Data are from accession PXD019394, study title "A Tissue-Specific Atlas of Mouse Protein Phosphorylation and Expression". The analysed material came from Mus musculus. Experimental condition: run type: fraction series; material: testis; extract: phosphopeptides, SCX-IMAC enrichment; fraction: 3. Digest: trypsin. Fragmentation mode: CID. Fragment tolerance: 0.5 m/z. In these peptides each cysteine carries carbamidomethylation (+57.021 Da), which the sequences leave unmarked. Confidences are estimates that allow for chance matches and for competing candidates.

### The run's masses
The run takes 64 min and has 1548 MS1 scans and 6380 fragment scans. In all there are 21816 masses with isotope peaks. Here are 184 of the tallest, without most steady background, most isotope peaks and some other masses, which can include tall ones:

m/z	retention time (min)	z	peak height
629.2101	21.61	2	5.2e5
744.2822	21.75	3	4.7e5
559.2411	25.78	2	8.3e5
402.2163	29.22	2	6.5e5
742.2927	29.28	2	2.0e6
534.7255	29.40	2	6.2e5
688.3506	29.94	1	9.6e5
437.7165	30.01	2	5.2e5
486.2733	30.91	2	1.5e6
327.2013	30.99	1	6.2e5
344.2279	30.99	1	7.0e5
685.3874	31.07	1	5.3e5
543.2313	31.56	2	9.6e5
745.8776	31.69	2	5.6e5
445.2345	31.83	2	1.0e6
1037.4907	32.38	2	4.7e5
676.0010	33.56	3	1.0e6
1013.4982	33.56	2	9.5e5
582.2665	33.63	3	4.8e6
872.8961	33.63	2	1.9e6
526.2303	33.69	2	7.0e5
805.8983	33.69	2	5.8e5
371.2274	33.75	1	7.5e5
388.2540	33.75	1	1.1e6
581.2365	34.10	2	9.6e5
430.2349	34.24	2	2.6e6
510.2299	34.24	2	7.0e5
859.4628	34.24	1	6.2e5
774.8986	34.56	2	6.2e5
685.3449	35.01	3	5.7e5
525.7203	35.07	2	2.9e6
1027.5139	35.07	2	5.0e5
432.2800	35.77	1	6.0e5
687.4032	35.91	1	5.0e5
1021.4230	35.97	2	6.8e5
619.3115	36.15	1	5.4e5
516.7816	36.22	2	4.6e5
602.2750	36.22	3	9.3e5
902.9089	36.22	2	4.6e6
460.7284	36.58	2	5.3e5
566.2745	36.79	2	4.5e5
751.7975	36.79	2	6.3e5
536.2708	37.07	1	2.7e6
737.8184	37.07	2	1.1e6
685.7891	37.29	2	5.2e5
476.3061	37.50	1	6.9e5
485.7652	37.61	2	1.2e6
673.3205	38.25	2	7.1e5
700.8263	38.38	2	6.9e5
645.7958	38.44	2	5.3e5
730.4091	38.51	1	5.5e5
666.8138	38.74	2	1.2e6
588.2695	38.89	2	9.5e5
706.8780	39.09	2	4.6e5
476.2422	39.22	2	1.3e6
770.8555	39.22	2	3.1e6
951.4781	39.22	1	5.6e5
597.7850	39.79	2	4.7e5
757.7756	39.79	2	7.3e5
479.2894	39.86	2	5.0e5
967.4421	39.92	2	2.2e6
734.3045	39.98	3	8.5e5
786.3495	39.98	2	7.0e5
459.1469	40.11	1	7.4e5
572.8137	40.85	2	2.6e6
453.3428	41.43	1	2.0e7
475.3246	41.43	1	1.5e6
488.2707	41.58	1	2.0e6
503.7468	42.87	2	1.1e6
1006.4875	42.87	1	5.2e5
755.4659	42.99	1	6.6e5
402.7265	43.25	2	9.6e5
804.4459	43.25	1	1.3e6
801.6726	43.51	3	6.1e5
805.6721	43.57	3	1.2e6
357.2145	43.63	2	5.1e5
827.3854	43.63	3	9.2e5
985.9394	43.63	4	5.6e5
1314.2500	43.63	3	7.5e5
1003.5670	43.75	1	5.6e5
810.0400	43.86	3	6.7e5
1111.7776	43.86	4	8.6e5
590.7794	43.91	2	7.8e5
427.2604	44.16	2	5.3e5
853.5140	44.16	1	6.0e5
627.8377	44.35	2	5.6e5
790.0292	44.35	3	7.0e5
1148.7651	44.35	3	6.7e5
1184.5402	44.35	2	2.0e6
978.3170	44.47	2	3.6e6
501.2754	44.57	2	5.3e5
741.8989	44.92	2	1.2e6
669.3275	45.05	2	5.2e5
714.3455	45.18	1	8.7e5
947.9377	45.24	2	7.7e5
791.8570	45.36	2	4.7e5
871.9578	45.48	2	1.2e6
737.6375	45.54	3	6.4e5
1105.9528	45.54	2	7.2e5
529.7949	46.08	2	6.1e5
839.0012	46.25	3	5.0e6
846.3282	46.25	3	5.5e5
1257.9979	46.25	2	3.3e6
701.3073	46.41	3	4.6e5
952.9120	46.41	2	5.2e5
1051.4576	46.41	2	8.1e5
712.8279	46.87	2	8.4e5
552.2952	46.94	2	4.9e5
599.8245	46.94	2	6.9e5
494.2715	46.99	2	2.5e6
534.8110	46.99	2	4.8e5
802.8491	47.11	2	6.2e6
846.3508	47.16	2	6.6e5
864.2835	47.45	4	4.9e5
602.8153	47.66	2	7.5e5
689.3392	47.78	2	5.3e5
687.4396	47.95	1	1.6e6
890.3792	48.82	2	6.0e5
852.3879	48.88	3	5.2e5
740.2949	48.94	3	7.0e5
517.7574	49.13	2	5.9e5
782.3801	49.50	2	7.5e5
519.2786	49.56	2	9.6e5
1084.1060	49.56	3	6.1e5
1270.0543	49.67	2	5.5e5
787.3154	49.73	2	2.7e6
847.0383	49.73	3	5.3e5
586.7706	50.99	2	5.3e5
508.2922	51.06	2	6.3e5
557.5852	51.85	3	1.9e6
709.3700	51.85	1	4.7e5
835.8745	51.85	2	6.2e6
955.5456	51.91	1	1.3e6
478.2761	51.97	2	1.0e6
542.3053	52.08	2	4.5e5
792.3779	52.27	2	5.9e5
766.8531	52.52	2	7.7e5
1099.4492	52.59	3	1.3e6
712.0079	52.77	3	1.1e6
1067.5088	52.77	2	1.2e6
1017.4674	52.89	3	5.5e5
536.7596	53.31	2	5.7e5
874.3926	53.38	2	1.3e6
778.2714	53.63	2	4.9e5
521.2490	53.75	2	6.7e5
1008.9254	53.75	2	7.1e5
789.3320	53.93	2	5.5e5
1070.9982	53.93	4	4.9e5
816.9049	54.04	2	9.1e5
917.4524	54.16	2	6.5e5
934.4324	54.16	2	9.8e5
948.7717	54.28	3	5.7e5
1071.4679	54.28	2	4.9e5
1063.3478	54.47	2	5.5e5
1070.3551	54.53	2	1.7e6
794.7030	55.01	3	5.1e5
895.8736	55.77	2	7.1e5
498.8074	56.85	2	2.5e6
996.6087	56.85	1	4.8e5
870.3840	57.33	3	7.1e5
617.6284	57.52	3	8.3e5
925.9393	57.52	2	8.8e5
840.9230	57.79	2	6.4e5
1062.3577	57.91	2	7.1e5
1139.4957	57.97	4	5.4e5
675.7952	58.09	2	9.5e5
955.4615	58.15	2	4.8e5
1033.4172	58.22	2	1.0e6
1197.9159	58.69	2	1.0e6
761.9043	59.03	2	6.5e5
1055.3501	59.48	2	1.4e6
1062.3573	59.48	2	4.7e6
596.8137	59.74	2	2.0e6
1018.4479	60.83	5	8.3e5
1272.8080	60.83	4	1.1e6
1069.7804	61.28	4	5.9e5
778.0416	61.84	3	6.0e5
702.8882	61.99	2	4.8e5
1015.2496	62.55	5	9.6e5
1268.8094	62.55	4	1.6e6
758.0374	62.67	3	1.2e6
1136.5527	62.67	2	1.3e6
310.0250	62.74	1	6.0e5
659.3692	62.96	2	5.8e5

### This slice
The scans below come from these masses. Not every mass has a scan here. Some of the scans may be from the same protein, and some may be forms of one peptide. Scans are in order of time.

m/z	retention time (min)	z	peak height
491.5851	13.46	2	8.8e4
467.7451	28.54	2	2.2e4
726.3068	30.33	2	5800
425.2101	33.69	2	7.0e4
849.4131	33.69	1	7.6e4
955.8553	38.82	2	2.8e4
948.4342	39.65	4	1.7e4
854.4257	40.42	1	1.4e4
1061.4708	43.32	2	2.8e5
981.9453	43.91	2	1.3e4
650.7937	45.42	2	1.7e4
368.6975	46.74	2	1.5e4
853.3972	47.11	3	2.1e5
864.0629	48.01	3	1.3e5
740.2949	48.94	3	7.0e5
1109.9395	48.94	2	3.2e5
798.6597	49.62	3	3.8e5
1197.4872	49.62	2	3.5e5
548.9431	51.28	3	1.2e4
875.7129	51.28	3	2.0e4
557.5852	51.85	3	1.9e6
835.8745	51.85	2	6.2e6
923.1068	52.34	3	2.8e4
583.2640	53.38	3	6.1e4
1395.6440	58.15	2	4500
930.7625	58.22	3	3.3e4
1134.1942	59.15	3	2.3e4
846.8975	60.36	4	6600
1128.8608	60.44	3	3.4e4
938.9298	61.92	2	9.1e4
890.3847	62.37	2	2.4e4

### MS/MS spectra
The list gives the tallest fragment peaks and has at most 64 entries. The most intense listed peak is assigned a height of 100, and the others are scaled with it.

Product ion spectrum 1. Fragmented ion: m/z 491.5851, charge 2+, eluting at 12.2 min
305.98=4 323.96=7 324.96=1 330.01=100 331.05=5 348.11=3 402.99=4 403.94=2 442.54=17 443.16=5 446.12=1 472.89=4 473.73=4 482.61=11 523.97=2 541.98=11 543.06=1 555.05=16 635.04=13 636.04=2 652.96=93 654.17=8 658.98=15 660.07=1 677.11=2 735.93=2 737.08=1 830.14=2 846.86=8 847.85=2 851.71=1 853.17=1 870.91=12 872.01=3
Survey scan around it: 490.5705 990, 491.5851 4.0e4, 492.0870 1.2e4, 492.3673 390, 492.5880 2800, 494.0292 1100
Possible identities: not identified

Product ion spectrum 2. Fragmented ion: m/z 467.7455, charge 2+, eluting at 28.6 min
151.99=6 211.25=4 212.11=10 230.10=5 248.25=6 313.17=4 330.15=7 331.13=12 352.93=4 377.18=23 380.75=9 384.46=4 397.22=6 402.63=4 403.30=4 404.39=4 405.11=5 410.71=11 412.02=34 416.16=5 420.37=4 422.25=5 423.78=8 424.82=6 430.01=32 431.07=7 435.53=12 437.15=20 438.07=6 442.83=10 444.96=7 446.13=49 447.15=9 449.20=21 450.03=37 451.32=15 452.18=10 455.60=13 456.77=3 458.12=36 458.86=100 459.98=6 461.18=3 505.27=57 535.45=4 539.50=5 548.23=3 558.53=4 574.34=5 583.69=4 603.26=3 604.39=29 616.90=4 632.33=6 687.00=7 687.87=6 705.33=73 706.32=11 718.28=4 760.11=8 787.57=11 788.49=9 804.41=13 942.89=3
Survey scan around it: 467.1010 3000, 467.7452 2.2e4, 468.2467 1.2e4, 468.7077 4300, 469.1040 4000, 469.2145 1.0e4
Possible identities:
1. (carb)-SVTVQETK: medium
Protein: Kininogen-1 (Kng1, O08677), if the peptide is right
Peak assignments: 212.11: b2-18, 248.25: y2, 313.17: b3-18, 331.13: b3, 377.18: y3, 458.86: precursor-18^2, 505.27: y4, 604.39: y5, 705.33: y6, 706.32: y6 isotope, 804.41: y7

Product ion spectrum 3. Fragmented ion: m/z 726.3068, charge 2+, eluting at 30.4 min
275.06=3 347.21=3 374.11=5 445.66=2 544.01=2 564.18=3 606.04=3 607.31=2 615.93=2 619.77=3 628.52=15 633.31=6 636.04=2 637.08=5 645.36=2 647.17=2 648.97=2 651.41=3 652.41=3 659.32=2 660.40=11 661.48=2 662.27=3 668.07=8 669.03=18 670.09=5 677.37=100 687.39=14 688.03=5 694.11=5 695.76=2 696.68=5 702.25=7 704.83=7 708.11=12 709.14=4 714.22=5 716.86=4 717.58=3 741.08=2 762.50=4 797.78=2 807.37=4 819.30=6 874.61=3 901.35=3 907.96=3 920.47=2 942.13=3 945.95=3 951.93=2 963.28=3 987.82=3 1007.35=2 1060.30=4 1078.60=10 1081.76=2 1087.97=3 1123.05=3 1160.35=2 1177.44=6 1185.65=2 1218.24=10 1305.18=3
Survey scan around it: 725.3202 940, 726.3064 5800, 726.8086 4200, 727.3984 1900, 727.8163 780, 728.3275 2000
Possible identities:
1. (carb)-ACVDSNENGDLSK: fairly high
Protein: Tripeptidyl-peptidase 2 (Tpp2, Q64514)
Peak assignments: 275.06: b2, 347.21: y3, 374.11: b3, 633.31: y6, 660.40: y12-18^2, 662.27: a6, 669.03: y12^2, 762.50: y7, 819.30: b7, 963.28: y9, 1078.60: y10, 1177.44: y11, 1218.24: b11

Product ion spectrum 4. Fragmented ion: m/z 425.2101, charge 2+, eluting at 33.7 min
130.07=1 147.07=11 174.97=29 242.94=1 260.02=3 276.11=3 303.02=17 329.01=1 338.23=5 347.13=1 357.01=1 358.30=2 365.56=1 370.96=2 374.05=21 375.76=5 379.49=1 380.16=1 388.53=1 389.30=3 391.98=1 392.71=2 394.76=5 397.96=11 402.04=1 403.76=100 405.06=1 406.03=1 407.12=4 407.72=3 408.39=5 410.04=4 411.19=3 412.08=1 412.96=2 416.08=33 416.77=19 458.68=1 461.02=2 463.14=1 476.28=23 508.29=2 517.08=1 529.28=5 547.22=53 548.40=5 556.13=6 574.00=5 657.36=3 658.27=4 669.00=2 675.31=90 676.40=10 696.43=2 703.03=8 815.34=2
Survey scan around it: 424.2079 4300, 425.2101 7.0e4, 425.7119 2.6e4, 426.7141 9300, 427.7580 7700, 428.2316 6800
Possible identities:
1. (carb)-MQASIEK: fairly high
Protein: Nucleophosmin (Npm1, Q61937)
Peak assignments: 147.07: y1, 174.97: b1, 276.11: y2, 303.02: b2, 338.23: y6^2, 374.05: b3, 389.30: y3, 416.08: precursor-18^2, 461.02: b4, 476.28: y4, 529.28: y5-18, 547.22: y5, 548.40: y5 isotope, 556.13: b5-18, 657.36: y6-18, 658.27: y6-17, 675.31: y6, 676.40: y6 isotope

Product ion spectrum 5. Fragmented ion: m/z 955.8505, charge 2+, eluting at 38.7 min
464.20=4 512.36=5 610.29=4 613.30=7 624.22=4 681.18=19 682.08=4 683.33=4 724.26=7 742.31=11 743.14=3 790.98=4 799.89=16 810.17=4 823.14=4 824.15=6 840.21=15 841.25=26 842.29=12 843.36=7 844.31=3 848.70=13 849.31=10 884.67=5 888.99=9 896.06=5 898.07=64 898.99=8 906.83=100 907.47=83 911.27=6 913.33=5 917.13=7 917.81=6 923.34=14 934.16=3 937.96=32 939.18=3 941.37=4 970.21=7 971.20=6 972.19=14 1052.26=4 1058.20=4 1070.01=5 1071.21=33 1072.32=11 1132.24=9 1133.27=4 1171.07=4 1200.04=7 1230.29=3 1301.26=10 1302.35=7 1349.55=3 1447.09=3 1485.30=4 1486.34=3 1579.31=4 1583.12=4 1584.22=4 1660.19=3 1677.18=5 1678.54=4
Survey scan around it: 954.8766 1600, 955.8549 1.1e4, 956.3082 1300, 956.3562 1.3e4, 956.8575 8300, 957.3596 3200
Possible identities:
1. TLLS(ph)DTETECGCDDSK: high
Protein: Synaptonemal complex protein 2 (Sycp2, Q9CUU3)
Peak assignments: 464.20: y4, 512.36: b5-98, 610.29: b5, 613.30: b6-98, 624.22: y5, 681.18: y6, 682.08: y6 isotope, 683.33: a6, 742.31: b7-98, 799.89: y14-98^2, 824.15: y7-17, 840.21: b7, 841.25: y7, 842.29: y7 isotope, 848.70: y14^2, 906.83: precursor-98^2, 913.33: a8, 923.34: b8-18, 941.37: b8, 970.21: y8, 972.19: b9-98, 1052.26: b9-18, 1071.21: y9, 1072.32: y9 isotope, 1132.24: b10-98, 1133.27: b10-98 isotope, 1230.29: b10, 1301.26: y11, 1302.35: y11 isotope, 1349.55: b12-98, 1485.30: y13-98, 1486.34: y13-98 isotope, 1579.31: b14-98, 1678.54: y14-18

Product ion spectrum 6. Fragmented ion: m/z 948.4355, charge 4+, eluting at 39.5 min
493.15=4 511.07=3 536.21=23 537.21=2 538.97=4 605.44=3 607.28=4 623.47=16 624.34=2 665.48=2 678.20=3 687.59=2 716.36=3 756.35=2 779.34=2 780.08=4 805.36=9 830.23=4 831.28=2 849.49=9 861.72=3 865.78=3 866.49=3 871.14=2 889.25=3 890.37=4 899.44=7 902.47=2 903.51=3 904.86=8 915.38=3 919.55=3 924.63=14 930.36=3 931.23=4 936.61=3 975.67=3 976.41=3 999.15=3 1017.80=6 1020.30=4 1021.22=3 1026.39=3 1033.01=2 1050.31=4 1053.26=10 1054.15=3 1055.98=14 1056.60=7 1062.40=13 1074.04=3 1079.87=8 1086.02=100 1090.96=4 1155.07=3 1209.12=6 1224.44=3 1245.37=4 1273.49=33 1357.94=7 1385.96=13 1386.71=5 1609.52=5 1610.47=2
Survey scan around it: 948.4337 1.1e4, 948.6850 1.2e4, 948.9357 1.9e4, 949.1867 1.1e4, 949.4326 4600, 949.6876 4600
Possible identities:
1. ASGDPGAGGAS(ph)PRAS(ph)PLPPPPPPPGAEPAGPGSTAAPEYK: low
2. AS(ph)GDPGAGGAS(ph)PRASPLPPPPPPPGAEPAGPGSTAAPEYK: very low
3. AS(ph)GDPGAGGASPRAS(ph)PLPPPPPPPGAEPAGPGSTAAPEYK: very low
These differ only in where the modification sits.
Protein: Putative RNA-binding protein 15B (Rbm15b, Q6PHZ5)
Peak assignments for the first candidate: 536.21: y4, 537.21: y4 isotope, 607.28: y5, 623.47: y13^2, 678.20: y6, 756.35: b17-98^2, 779.34: y7, 866.49: y8, 999.15: b22-98^2, 1209.12: b26^2, 1224.44: b27-98^2, 1273.49: b27^2, 1385.96: b30^2 or b31-98^2, 1609.52: b17, 1610.47: b17 isotope

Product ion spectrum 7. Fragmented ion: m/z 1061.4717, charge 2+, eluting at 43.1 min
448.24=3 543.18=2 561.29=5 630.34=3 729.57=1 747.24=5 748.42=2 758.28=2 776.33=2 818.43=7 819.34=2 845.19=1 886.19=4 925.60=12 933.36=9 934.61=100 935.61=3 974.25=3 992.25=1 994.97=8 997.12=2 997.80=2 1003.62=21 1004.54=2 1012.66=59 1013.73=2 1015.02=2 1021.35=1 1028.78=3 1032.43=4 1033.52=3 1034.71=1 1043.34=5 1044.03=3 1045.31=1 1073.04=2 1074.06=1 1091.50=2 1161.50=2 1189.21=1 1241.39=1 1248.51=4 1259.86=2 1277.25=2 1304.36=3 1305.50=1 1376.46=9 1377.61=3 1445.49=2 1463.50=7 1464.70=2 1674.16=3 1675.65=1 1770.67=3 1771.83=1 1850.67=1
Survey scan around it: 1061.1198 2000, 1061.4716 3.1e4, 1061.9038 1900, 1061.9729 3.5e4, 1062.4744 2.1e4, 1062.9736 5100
Possible identities:
1. S(ph)SPPPLSGASEVDAGELGSER: low
2. SS(ph)PPPLSGASEVDAGELGSER: low
These differ only in where the modification sits.
Protein: Protein C-mannosyl-transferase DPY19L1 (Dpy19l1, A6X919)
Peak assignments for the first candidate: 543.18: y5-18, 747.24: y7, 748.42: y7 isotope, 776.33: b9-98, 818.43: y8, 819.34: y8 isotope, 886.19: y18^2, 925.60: y19-18^2, 933.36: y9, 934.61: y19^2, 1012.66: precursor-98^2, 1032.43: y10, 1033.52: y10 isotope, 1091.50: b12-98, 1248.51: y12, 1304.36: b13, 1305.50: b13 isotope, 1376.46: y14, 1377.61: y14 isotope, 1770.67: y18, 1771.83: y18 isotope

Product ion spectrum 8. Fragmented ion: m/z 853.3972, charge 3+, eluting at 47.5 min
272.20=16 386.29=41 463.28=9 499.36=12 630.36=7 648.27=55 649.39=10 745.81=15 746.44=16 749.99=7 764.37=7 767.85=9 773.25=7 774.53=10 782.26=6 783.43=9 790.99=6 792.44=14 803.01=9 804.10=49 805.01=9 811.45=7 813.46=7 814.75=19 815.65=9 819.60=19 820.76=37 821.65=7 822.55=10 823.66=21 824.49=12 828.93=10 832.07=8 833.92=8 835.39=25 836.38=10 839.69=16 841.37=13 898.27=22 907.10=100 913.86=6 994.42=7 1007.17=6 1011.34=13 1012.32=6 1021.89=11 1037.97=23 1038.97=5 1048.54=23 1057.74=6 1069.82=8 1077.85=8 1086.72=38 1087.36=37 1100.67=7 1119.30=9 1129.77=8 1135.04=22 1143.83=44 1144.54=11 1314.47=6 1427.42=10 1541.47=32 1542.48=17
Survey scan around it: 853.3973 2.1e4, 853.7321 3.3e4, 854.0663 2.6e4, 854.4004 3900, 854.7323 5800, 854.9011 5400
Possible identities:
1. S(ph)PPTPSVPPAPCTASATCSLLNPR: medium
2. SPPT(ph)PSVPPAPCTASATCSLLNPR: very low
These differ only in where the modification sits.
Protein: Polynucleotide 5'-hydroxyl-kinase NOL9 (Nol9, Q3TZX8)
Peak assignments for the first candidate: 272.20: y2, 386.29: y3, 463.28: b4, 499.36: y4, 648.27: b7-98, 649.39: b7-98 isotope, 746.44: b7, 764.37: b15^2, 774.53: y14^2, 790.99: b16-18^2, 820.76: precursor-98^3, 841.37: b17-18^2 or y7-18, 907.10: y17^2, 1011.34: b10, 1012.32: b10 isotope, 1037.97: b21-98^2, 1048.54: y20^2, 1086.72: b21^2, 1100.67: y10-18, 1135.04: b22-18^2, 1143.83: b23-98^2 or b22^2

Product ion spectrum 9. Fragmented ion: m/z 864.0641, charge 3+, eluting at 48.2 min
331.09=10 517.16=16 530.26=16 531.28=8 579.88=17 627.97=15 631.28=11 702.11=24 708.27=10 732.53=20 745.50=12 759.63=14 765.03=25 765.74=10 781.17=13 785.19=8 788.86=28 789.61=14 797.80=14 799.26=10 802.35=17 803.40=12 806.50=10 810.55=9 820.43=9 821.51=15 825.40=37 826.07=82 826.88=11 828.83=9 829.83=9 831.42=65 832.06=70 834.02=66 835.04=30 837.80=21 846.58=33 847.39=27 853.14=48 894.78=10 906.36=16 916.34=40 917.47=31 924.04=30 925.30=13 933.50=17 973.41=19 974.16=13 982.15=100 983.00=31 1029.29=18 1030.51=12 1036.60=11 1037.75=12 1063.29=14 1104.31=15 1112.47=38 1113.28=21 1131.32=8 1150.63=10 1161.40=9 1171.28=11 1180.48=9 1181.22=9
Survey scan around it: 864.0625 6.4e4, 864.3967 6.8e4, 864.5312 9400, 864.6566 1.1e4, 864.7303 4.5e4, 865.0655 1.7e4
Possible identities:
1. SLS(ph)PYPKAPS(ph)PEFLNGNNSVVGR: fairly high
2. S(ph)LSPYPKAPS(ph)PEFLNGNNSVVGR: very low
These differ only in where the modification sits.
Protein: Synaptonemal complex protein 2 (Sycp2, Q9CUU3)
Peak assignments for the first candidate: 331.09: y3, 517.16: y5, 627.97: b5, 631.28: y6, 781.17: b13^2, 785.19: y14^2 or y8-17, 788.86: b14-98^2, 802.35: y8, 820.43: y16-98^2, 831.42: precursor-98^3, 834.02: y15^2, 837.80: b14^2, 853.14: b7, 894.78: b15^2, 916.34: y9, 933.50: y17^2, 982.15: y18^2, 1029.29: y10, 1063.29: y19^2, 1112.47: y20^2

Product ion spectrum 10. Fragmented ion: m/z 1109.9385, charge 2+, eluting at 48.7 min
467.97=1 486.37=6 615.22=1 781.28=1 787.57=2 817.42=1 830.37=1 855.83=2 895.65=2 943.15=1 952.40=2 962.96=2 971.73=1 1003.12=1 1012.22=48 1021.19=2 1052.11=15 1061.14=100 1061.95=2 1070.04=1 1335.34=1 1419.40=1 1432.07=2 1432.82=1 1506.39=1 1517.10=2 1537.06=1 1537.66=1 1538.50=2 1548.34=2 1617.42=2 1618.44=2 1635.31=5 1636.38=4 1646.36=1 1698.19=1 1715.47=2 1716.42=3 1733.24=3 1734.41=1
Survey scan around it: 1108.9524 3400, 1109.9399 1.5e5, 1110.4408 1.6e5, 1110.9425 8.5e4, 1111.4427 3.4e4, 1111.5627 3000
Possible identities:
1. FALLQVDS(ph)GS(ph)GS(ph)DSEPGKGK: medium
2. FALLQVDS(ph)GS(ph)GSDS(ph)EPGKGK: very low
These differ only in where the modification sits.
Protein: G kinase-anchoring protein 1 (Gkap1, Q9JMB0), if the peptide is right
Peak assignments for the first candidate: 943.15: y10-98, 1061.14: precursor-98^2, 1506.39: b14-98, 1517.10: b13, 1548.34: y15-98, 1635.31: b15-98, 1636.38: b15-98 isotope, 1715.47: b15-18, 1716.42: b15-17, 1733.24: b15, 1734.41: b15 isotope

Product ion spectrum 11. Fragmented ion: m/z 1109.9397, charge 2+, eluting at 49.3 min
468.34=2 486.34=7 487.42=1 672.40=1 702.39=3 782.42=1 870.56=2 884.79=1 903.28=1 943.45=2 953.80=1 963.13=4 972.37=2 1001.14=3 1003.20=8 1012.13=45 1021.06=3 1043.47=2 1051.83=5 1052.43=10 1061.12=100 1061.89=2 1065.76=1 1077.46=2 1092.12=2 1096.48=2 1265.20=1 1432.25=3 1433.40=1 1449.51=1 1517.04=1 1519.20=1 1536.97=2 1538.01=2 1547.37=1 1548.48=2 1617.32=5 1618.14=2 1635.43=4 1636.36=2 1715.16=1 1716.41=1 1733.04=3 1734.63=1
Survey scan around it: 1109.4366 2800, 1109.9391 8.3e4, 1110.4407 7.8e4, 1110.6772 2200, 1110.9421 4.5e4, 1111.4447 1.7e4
Possible identities:
1. FALLQVDS(ph)GS(ph)GS(ph)DSEPGKGK: low
2. FALLQVDS(ph)GS(ph)GSDS(ph)EPGKGK: very low
3. FALLQVDS(ph)GSGS(ph)DS(ph)EPGKGK: very low
These differ only in where the modification sits.
Protein: G kinase-anchoring protein 1 (Gkap1, Q9JMB0)
Peak assignments for the first candidate: 486.34: y5, 487.42: y5 isotope, 702.39: y7, 943.45: y10-98, 1001.14: y18^2, 1061.12: precursor-98^2, 1432.25: y13, 1433.40: y13 isotope, 1449.51: y14-98, 1548.48: y15-98, 1635.43: b15-98, 1636.36: b15-98 isotope

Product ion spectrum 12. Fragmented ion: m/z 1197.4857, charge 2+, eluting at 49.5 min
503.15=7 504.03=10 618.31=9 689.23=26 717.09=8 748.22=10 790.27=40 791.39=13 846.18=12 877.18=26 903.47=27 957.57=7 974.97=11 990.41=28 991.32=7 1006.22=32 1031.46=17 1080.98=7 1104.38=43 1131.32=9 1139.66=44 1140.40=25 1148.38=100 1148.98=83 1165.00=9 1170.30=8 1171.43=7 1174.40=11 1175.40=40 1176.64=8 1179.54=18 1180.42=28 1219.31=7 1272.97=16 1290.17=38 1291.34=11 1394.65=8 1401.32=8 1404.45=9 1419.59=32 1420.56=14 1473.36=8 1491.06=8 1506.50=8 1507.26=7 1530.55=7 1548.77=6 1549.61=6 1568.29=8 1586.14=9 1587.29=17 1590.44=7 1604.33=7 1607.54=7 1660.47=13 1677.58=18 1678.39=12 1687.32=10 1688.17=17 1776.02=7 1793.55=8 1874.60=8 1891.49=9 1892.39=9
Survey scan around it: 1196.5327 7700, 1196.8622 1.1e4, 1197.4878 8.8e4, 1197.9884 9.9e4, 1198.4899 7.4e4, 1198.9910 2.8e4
Possible identities:
1. YAWT(ph)DEEEDANSLTADNLEK: high
Protein: Centrosomal protein of 131 kDa (Cep131, Q62036)
Peak assignments: 503.15: y4, 504.03: b4-98, 618.31: y5, 689.23: y6, 717.09: b5, 748.22: b6-98, 790.27: y7, 791.39: y7 isotope, 846.18: b6, 877.18: b7-98, 903.47: y8, 974.97: b7, 990.41: y9, 991.32: y9 isotope, 1006.22: b8-98, 1031.46: y18-98^2, 1104.38: y10, 1148.38: precursor-98^2, 1175.40: y11, 1219.31: b9, 1290.17: b10, 1291.34: b10 isotope, 1404.45: b11, 1419.59: y13, 1420.56: y13 isotope, 1473.36: b12-18, 1506.50: b13-98, 1530.55: y14-18, 1548.77: y14, 1549.61: y14 isotope, 1587.29: b13-17, 1604.33: b13, 1607.54: b14-98, 1677.58: y15, 1678.39: y15 isotope, 1793.55: b16-98, 1874.60: b16-17, 1891.49: b16, 1892.39: b16 isotope

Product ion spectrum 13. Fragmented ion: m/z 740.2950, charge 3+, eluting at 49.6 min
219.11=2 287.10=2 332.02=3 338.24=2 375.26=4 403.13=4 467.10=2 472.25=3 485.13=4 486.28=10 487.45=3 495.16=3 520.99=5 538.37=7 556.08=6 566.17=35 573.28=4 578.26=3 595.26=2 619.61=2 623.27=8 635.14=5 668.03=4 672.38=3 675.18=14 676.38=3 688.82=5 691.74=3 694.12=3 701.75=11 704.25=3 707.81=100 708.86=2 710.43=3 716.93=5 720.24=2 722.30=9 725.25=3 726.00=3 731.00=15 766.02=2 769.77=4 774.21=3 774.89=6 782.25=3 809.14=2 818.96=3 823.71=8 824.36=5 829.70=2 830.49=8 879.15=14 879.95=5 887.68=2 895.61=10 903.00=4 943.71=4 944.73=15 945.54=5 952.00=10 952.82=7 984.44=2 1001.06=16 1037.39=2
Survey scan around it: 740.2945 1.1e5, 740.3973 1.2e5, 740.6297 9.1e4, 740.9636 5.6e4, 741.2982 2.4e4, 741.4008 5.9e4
Possible identities:
1. FALLQVDS(ph)GS(ph)GSDS(ph)EPGKGK: low
2. FALLQVDS(ph)GS(ph)GS(ph)DSEPGKGK: very low
3. FALLQVDS(ph)GSGS(ph)DS(ph)EPGKGK: very low
4. FALLQVDSGS(ph)GS(ph)DS(ph)EPGKGK: very low
These differ only in where the modification sits.
Protein: G kinase-anchoring protein 1 (Gkap1, Q9JMB0)
Peak assignments for the first candidate: 219.11: b2, 486.28: y5, 487.45: y5 isotope, 573.28: b5, 672.38: b6, 707.81: precursor-98^3, 716.93: y13^2, 725.25: y14-98^2, 774.21: y14^2, 782.25: y7, 895.61: b17-98^2 or y17-98^2, 944.73: y17^2 or b17^2, 952.00: y18-98^2, 984.44: y9, 1001.06: y18^2

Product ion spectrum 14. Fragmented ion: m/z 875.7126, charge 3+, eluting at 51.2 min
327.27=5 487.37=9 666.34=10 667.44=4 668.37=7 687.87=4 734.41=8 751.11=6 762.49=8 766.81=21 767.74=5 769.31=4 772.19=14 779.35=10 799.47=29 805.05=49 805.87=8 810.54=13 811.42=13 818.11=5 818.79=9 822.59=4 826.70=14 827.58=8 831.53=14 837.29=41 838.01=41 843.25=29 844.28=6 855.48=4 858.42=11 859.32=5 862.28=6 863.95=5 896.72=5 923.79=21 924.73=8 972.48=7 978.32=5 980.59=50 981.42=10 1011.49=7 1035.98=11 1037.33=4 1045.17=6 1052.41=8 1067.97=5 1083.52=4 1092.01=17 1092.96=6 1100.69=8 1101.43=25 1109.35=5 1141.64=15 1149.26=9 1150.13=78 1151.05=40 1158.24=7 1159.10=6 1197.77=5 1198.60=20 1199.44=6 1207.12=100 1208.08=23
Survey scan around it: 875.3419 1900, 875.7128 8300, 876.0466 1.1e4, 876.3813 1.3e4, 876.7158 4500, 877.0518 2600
Possible identities:
1. LVNPLELGNS(ph)S(ph)SQDEITT(ph)PSRK: very low
2. LVNPLELGNS(ph)SS(ph)QDEITT(ph)PSRK: very low
3. LVNPLELGNSS(ph)S(ph)QDEITT(ph)PSRK: very low
4. LVNPLELGNS(ph)S(ph)SQDEITTPS(ph)RK: very low
These differ only in where the modification sits.
Protein: Synaptonemal complex protein 2 (Sycp2, Q9CUU3), if the peptide is right
Peak assignments for the first candidate: 327.27: b3, 487.37: y4, 666.34: b6, 667.44: b6 isotope, 668.37: y5, 762.49: b7-17, 769.31: y6, 779.35: b7, 805.05: y20^3, 838.01: y21^3 or y13^2, 843.25: precursor-98^3, 923.79: y15^2, 980.59: y16^2, 1011.49: y8, 1035.98: y17-18^2, 1045.17: y17^2, 1052.41: y18-98^2, 1101.43: y18^2, 1150.13: y19^2, 1158.24: y20-98^2, 1207.12: y20^2

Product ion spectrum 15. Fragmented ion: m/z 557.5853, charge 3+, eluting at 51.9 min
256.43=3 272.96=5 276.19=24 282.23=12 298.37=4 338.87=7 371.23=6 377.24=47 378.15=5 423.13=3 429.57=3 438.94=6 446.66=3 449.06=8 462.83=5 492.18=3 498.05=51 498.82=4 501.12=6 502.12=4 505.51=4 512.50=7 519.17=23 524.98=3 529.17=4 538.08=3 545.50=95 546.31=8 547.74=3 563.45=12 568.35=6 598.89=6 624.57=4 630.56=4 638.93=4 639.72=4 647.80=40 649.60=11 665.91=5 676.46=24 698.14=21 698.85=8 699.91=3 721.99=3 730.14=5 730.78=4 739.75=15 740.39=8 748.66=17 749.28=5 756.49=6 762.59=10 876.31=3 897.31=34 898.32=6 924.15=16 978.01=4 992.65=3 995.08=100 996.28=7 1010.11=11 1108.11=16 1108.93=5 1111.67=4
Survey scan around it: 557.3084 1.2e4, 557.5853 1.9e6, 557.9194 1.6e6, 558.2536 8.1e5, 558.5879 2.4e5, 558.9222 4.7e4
Possible identities:
1. AAS(ph)LDGAEEALWTTR: high
Protein: Long-chain-fatty-acid--CoA ligase ACSBG1 (Acsbg1, Q99PU5)
Peak assignments: 276.19: y2, 282.23: y4^2 or a3, 377.24: y3, 378.15: y3 isotope, 423.13: b4, 438.94: y7^2, 462.83: b9^2, 498.05: b10^2, 538.08: b5, 563.45: y4, 568.35: b7-98, 598.89: b12-98^2, 647.80: b12^2, 649.60: b13-98^2, 676.46: y5, 698.14: b13^2, 739.75: b14-18^2, 748.66: b14^2, 897.31: b10-98, 898.32: b10-98 isotope, 924.15: b9

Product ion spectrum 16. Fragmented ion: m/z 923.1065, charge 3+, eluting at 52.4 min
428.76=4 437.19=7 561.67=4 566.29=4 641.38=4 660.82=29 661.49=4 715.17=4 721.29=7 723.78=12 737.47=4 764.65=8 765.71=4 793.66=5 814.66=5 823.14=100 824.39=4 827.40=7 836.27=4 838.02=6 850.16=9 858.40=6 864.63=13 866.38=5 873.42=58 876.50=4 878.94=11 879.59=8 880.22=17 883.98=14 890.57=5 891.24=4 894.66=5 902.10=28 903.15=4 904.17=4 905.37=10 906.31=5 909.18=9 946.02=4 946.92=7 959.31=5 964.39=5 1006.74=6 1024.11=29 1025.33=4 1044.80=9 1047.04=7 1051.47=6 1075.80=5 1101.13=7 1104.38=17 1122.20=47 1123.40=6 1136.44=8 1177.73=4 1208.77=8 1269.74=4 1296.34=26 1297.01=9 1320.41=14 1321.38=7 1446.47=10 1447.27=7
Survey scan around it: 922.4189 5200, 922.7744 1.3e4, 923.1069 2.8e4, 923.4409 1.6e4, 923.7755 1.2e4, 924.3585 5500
Possible identities:
1. YPS(ph)PPVGSVSAPNLPTAEENLEYVR with an M+1 precursor: medium
2. YPSPPVGS(ph)VSAPNLPTAEENLEYVR with an M+1 precursor: very low
These differ only in where the modification sits.
Protein: Crk-like protein (Crkl, P47941)
Peak assignments for the first candidate: 437.19: y3, 660.82: y11^2, 723.78: b14^2, 823.14: y14^2 or b16^2, 866.38: b9-98, 902.10: y16^2, 904.17: y7-18, 905.37: y7-17, 906.31: y7-17 isotope, 964.39: b9, 1024.11: b11-98, 1044.80: b20^2, 1104.38: y9-18 or b11-18, 1122.20: y9 or b11, 1296.34: b24^2, 1320.41: y11, 1321.38: y11 isotope, 1446.47: b14

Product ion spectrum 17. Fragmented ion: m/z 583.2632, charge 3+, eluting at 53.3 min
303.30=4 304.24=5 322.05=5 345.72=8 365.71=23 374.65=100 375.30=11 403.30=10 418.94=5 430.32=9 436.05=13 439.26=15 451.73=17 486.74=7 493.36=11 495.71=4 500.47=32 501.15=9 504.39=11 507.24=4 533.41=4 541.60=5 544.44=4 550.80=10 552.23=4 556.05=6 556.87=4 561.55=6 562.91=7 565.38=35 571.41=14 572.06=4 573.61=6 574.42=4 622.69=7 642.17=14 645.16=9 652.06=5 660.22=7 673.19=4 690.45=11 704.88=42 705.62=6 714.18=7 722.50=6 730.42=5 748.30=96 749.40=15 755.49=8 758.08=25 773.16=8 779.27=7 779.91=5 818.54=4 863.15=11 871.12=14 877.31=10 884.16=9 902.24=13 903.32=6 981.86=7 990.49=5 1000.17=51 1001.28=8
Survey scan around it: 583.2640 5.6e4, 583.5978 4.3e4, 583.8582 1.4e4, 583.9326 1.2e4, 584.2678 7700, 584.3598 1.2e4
Possible identities:
1. S(ph)SSTSDILEPFTVER: very low
2. SSS(ph)TSDILEPFTVER: very low
3. SS(ph)STSDILEPFTVER: very low
4. SSSTS(ph)DILEPFTVER: very low
These differ only in where the modification sits.
Protein: Ral GTPase-activating protein subunit alpha-1 (Ralgapa1, Q6GYP7)
Peak assignments for the first candidate: 304.24: y2, 374.65: y6^2, 403.30: y3, 430.32: y7-18^2, 436.05: b8^2, 439.26: y7^2, 451.73: b9-98^2, 495.71: y8^2, 501.15: b9^2, 504.39: y4, 550.80: precursor-98^3, 552.23: y9^2, 622.69: b11^2, 645.16: b6, 660.22: b7-98, 673.19: b12^2, 748.30: y6, 749.40: y6 isotope, 758.08: b7, 871.12: b8, 877.31: y7, 902.24: b9-98, 903.32: b9-98 isotope, 990.49: y8, 1000.17: b9, 1001.28: b9 isotope

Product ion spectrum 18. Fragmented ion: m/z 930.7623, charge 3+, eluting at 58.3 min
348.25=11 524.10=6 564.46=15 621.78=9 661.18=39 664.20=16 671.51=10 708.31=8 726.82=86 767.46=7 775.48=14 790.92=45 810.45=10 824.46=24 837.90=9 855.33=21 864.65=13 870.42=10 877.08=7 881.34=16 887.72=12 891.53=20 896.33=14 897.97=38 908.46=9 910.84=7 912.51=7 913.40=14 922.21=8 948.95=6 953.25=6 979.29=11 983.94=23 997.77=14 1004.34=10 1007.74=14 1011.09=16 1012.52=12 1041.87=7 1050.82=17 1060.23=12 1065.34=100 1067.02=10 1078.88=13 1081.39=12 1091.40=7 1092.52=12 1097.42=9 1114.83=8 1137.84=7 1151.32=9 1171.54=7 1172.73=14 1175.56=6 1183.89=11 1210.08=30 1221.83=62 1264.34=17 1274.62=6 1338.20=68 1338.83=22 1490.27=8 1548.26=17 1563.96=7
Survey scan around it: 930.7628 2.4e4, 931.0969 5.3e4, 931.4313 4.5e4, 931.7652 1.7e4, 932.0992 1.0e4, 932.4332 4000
Possible identities:
1. YVWLVYEQEQPLS(ph)CDEPILSNK: high
Protein: Phosphatidylethanolamine-binding protein 1 (Pebp1, P70296)
Peak assignments: 348.25: y3, 621.78: y10^2, 661.18: b5, 726.82: y12^2, 790.92: y13^2, 824.46: b6, 855.33: y14^2, 870.42: y15-98^2, 897.97: precursor-98^3, 953.25: b7, 983.94: y16^2, 1060.23: b16^2 or b17-98^2, 1065.34: y17^2, 1081.39: b8, 1114.83: y18^2, 1171.54: y19^2, 1221.83: b19^2, 1264.34: y20^2, 1338.20: b10

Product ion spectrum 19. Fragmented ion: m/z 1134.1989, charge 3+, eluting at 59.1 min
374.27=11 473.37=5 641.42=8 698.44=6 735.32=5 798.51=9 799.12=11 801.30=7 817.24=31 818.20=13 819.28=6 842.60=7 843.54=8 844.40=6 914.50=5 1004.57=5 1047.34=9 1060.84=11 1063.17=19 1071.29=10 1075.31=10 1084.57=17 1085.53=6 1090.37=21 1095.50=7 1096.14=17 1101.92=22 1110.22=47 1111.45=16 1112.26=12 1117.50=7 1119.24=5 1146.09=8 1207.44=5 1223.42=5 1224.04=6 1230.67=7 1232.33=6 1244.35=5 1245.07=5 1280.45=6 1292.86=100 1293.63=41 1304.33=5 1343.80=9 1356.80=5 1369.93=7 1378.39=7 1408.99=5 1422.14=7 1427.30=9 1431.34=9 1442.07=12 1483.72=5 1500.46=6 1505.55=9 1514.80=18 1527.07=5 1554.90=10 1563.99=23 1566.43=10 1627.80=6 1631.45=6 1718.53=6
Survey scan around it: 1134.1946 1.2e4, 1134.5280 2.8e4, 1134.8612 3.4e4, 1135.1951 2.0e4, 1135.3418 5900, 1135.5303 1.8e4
Possible identities:
1. SPPM(ox)EMQPPVS(ph)PQQSECNPVGALQELVVQK: low
2. SPPMEM(ox)QPPVS(ph)PQQSECNPVGALQELVVQK: very low
These differ only in where the modification sits.
Protein: RISC-loading complex subunit TARBP2 (Tarbp2, P97473)
Peak assignments for the first candidate: 374.27: y3, 473.37: y4, 799.12: b7-18, 817.24: b7, 818.20: b7 isotope, 842.60: y15^2, 843.54: y7, 844.40: y7 isotope, 914.50: b8, 1060.84: b18^2 or b19-98^2, 1084.57: y10, 1085.53: y10 isotope, 1101.92: precursor-98^3, 1110.22: b20-98^2 or b10, 1146.09: y20^2, 1230.67: b23-98^2, 1292.86: y23^2, 1343.80: b24^2, 1356.80: y24^2, 1422.14: y25^2, 1554.90: y14, 1563.99: b28^2, 1627.80: b29^2

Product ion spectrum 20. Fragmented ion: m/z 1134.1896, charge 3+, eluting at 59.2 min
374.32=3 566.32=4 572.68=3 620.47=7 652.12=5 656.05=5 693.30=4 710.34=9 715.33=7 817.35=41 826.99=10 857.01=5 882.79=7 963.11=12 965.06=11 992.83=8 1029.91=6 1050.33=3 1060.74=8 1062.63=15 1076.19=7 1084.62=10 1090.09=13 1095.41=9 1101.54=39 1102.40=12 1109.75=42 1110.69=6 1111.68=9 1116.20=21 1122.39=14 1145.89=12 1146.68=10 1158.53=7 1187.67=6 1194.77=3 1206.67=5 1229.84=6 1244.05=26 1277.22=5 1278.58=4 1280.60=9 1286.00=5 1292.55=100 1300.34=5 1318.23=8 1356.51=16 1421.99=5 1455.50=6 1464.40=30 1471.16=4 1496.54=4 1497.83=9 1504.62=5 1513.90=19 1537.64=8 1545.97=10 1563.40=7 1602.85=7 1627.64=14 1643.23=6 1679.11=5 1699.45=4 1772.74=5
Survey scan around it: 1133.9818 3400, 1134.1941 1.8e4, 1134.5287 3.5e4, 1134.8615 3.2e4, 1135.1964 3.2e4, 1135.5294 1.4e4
Possible identities:
1. SPPM(ox)EMQPPVS(ph)PQQSECNPVGALQELVVQK: low
2. SPPMEM(ox)QPPVS(ph)PQQSECNPVGALQELVVQK: low
These differ only in where the modification sits.
Protein: RISC-loading complex subunit TARBP2 (Tarbp2, P97473)
Peak assignments for the first candidate: 374.32: y3, 715.33: y6, 817.35: b7, 1060.74: b19-98^2 or b18^2, 1062.63: y19^2, 1084.62: y10, 1101.54: precursor-98^3, 1109.75: b19^2, 1145.89: y20^2, 1187.67: b21^2, 1244.05: y22^2, 1280.60: y12, 1292.55: y23^2, 1356.51: b12-18 or y24^2, 1627.64: b29^2

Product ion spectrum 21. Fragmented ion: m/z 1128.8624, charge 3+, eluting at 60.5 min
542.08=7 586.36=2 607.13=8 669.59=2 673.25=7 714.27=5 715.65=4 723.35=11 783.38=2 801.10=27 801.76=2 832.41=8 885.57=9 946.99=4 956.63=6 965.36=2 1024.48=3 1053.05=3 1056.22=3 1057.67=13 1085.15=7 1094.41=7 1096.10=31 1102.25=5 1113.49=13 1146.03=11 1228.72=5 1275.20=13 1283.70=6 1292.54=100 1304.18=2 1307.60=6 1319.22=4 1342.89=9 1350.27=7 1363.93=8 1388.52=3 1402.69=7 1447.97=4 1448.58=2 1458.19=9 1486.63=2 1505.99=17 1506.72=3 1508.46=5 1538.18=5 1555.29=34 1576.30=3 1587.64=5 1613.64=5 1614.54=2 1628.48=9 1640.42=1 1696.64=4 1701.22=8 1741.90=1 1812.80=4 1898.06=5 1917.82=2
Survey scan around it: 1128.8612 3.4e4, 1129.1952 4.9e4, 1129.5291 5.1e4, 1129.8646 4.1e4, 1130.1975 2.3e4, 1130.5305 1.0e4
Possible identities:
1. SPPMEMQPPVS(ph)PQQSECNPVGALQELVVQK: fairly high
Protein: RISC-loading complex subunit TARBP2 (Tarbp2, P97473)
Peak assignments: 542.08: b5, 586.36: y5, 673.25: b6, 801.10: b7, 885.57: y16^2, 946.99: b17-98^2, 956.63: y8, 1094.41: b10, 1096.10: precursor-98^3, 1102.25: b20-98^2, 1146.03: y20^2, 1283.70: y23-18^2, 1292.54: y23^2, 1307.60: y24-98^2, 1388.52: b13-98, 1505.99: b27^2, 1555.29: b28^2

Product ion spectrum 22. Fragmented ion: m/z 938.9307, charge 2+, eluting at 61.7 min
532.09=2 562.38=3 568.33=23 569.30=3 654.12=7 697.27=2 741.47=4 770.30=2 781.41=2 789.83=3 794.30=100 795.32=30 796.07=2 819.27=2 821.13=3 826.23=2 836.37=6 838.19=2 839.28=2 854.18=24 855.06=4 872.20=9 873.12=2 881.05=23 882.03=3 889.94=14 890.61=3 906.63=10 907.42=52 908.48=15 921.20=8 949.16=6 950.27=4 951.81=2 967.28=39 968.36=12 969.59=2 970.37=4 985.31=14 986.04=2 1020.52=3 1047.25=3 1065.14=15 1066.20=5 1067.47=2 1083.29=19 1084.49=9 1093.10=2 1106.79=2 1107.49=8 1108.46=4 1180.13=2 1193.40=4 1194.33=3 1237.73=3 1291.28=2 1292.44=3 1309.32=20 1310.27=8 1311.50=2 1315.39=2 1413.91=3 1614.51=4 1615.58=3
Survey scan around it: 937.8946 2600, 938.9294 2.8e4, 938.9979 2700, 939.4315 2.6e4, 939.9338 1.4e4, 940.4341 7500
Possible identities:
1. LSSS(ph)WESLLPEPAHPF: medium
2. LSS(ph)SWESLLPEPAHPF: very low
3. LS(ph)SSWESLLPEPAHPF: very low
These differ only in where the modification sits.
Protein: Spectrin beta chain, erythrocytic (Sptb, P15508)
Peak assignments for the first candidate: 568.33: y5, 569.30: y5 isotope, 697.27: y6, 770.30: b6, 789.83: y14-98^2, 794.30: y7, 795.32: y7 isotope, 872.20: b8-98, 873.12: b8-98 isotope, 889.94: precursor-98^2, 907.42: y8, 908.48: y8 isotope, 970.37: b8, 985.31: b9-98, 1020.52: y9, 1083.29: b9, 1107.49: y10, 1108.46: y10 isotope, 1292.44: b11-17, 1614.51: b14, 1615.58: b14 isotope

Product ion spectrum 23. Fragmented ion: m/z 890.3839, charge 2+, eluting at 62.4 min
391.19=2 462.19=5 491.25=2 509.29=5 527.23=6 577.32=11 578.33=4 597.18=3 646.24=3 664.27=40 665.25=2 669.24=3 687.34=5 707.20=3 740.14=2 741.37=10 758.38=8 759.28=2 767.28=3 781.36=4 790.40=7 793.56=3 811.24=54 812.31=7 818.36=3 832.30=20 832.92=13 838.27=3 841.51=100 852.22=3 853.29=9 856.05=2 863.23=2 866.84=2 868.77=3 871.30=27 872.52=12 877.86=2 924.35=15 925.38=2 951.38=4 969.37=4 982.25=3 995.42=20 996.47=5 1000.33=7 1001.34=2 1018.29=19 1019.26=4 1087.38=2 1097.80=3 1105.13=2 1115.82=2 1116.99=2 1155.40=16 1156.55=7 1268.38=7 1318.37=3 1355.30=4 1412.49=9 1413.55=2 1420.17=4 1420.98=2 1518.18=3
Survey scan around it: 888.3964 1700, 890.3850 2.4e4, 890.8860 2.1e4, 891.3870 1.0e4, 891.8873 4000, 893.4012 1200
Possible identities:
1. SLS(ph)GSLCALFSDAESR: medium
2. SLSGS(ph)LCALFSDAESR: very low
3. S(ph)LSGSLCALFSDAESR: very low
These differ only in where the modification sits.
Protein: Isoform 2 of Translation initiation factor eIF2B subunit delta (Eif2b4, Q61749-2)
Peak assignments for the first candidate: 391.19: y3, 462.19: y4, 527.23: b6-98, 577.32: y5, 597.18: a6, 646.24: y6-18, 664.27: y6, 665.25: y6 isotope, 687.34: b7-98, 741.37: y14-98^2, 758.38: b8-98, 759.28: b8-98 isotope, 767.28: b7-18, 790.40: y14^2, 811.24: y7, 812.31: y7 isotope, 838.27: b8-18, 841.51: precursor-98^2, 871.30: b9-98, 924.35: y8, 925.38: y8 isotope, 951.38: b9-18, 969.37: b9, 995.42: y9, 996.47: y9 isotope, 1018.29: b10-98, 1019.26: b10-98 isotope, 1155.40: y10, 1156.55: y10 isotope, 1318.37: b12, 1412.49: y13, 1413.55: y13 isotope

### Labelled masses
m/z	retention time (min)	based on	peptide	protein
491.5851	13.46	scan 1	unknown	-
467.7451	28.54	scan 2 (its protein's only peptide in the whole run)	(carb)-SVTVQETK (uncertain)	Kng1, if the peptide is right (rests on one peptide)
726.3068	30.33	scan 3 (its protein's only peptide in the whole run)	(carb)-ACVDSNENGDLSK	Tpp2 (rests on one peptide)
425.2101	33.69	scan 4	(carb)-MQASIEK	Npm1
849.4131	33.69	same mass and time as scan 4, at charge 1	(carb)-MQASIEK	Npm1
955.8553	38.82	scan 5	TLLS(ph)DTETECGCDDSK	Sycp2
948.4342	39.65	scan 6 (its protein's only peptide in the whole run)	ASGDPGAGGAS(ph)PRAS(ph)PLPPPPPPPGAEPAGPGSTAAPEYK (site uncertain)	Rbm15b (rests on one peptide)
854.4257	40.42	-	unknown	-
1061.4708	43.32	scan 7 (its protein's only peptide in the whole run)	S(ph)SPPPLSGASEVDAGELGSER (site uncertain)	Dpy19l1 (rests on one peptide)
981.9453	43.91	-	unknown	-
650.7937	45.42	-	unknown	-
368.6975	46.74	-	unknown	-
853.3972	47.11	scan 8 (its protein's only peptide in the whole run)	S(ph)PPTPSVPPAPCTASATCSLLNPR (site uncertain)	Nol9 (rests on one peptide)
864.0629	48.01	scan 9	SLS(ph)PYPKAPS(ph)PEFLNGNNSVVGR (site uncertain)	Sycp2
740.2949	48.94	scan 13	FALLQVDS(ph)GS(ph)GSDS(ph)EPGKGK (site uncertain)	Gkap1
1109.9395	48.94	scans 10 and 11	FALLQVDS(ph)GS(ph)GS(ph)DSEPGKGK (uncertain)	Gkap1, if the peptide is right
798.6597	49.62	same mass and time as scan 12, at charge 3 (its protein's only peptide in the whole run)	YAWT(ph)DEEEDANSLTADNLEK	Cep131 (rests on one peptide)
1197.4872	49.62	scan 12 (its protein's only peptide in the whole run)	YAWT(ph)DEEEDANSLTADNLEK	Cep131 (rests on one peptide)
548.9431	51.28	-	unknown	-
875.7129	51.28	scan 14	LVNPLELGNS(ph)S(ph)SQDEITT(ph)PSRK (only a guess)	Sycp2, if the peptide is right
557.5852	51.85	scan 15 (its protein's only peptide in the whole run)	AAS(ph)LDGAEEALWTTR	Acsbg1 (rests on one peptide)
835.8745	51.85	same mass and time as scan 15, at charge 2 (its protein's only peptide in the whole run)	AAS(ph)LDGAEEALWTTR	Acsbg1 (rests on one peptide)
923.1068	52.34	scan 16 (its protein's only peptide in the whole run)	YPS(ph)PPVGSVSAPNLPTAEENLEYVR with an M+1 precursor (site uncertain)	Crkl (rests on one peptide)
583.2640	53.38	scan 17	S(ph)SSTSDILEPFTVER (site uncertain)	Ralgapa1
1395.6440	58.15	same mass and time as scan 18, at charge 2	YVWLVYEQEQPLS(ph)CDEPILSNK	Pebp1
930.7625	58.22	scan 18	YVWLVYEQEQPLS(ph)CDEPILSNK	Pebp1
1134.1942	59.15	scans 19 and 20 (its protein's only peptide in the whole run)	SPPM(ox)EMQPPVS(ph)PQQSECNPVGALQELVVQK (site uncertain)	Tarbp2 (rests on one peptide)
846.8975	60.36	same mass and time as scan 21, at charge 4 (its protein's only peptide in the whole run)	SPPMEMQPPVS(ph)PQQSECNPVGALQELVVQK	Tarbp2 (rests on one peptide)
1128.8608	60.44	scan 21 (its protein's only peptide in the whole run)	SPPMEMQPPVS(ph)PQQSECNPVGALQELVVQK	Tarbp2 (rests on one peptide)
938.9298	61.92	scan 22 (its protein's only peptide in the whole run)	LSSS(ph)WESLLPEPAHPF (site uncertain)	Sptb (rests on one peptide)
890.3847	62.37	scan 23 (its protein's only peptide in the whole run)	SLS(ph)GSLCALFSDAESR (site uncertain)	Eif2b4 (rests on one peptide)

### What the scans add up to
- Scans 5 and 9: 2 peptides of Synaptonemal complex protein 2 (Sycp2, Q9CUU3). These scans cover residues 911-926 and 1115-1137 of its 1500 residues. Scan 14 may belong here too.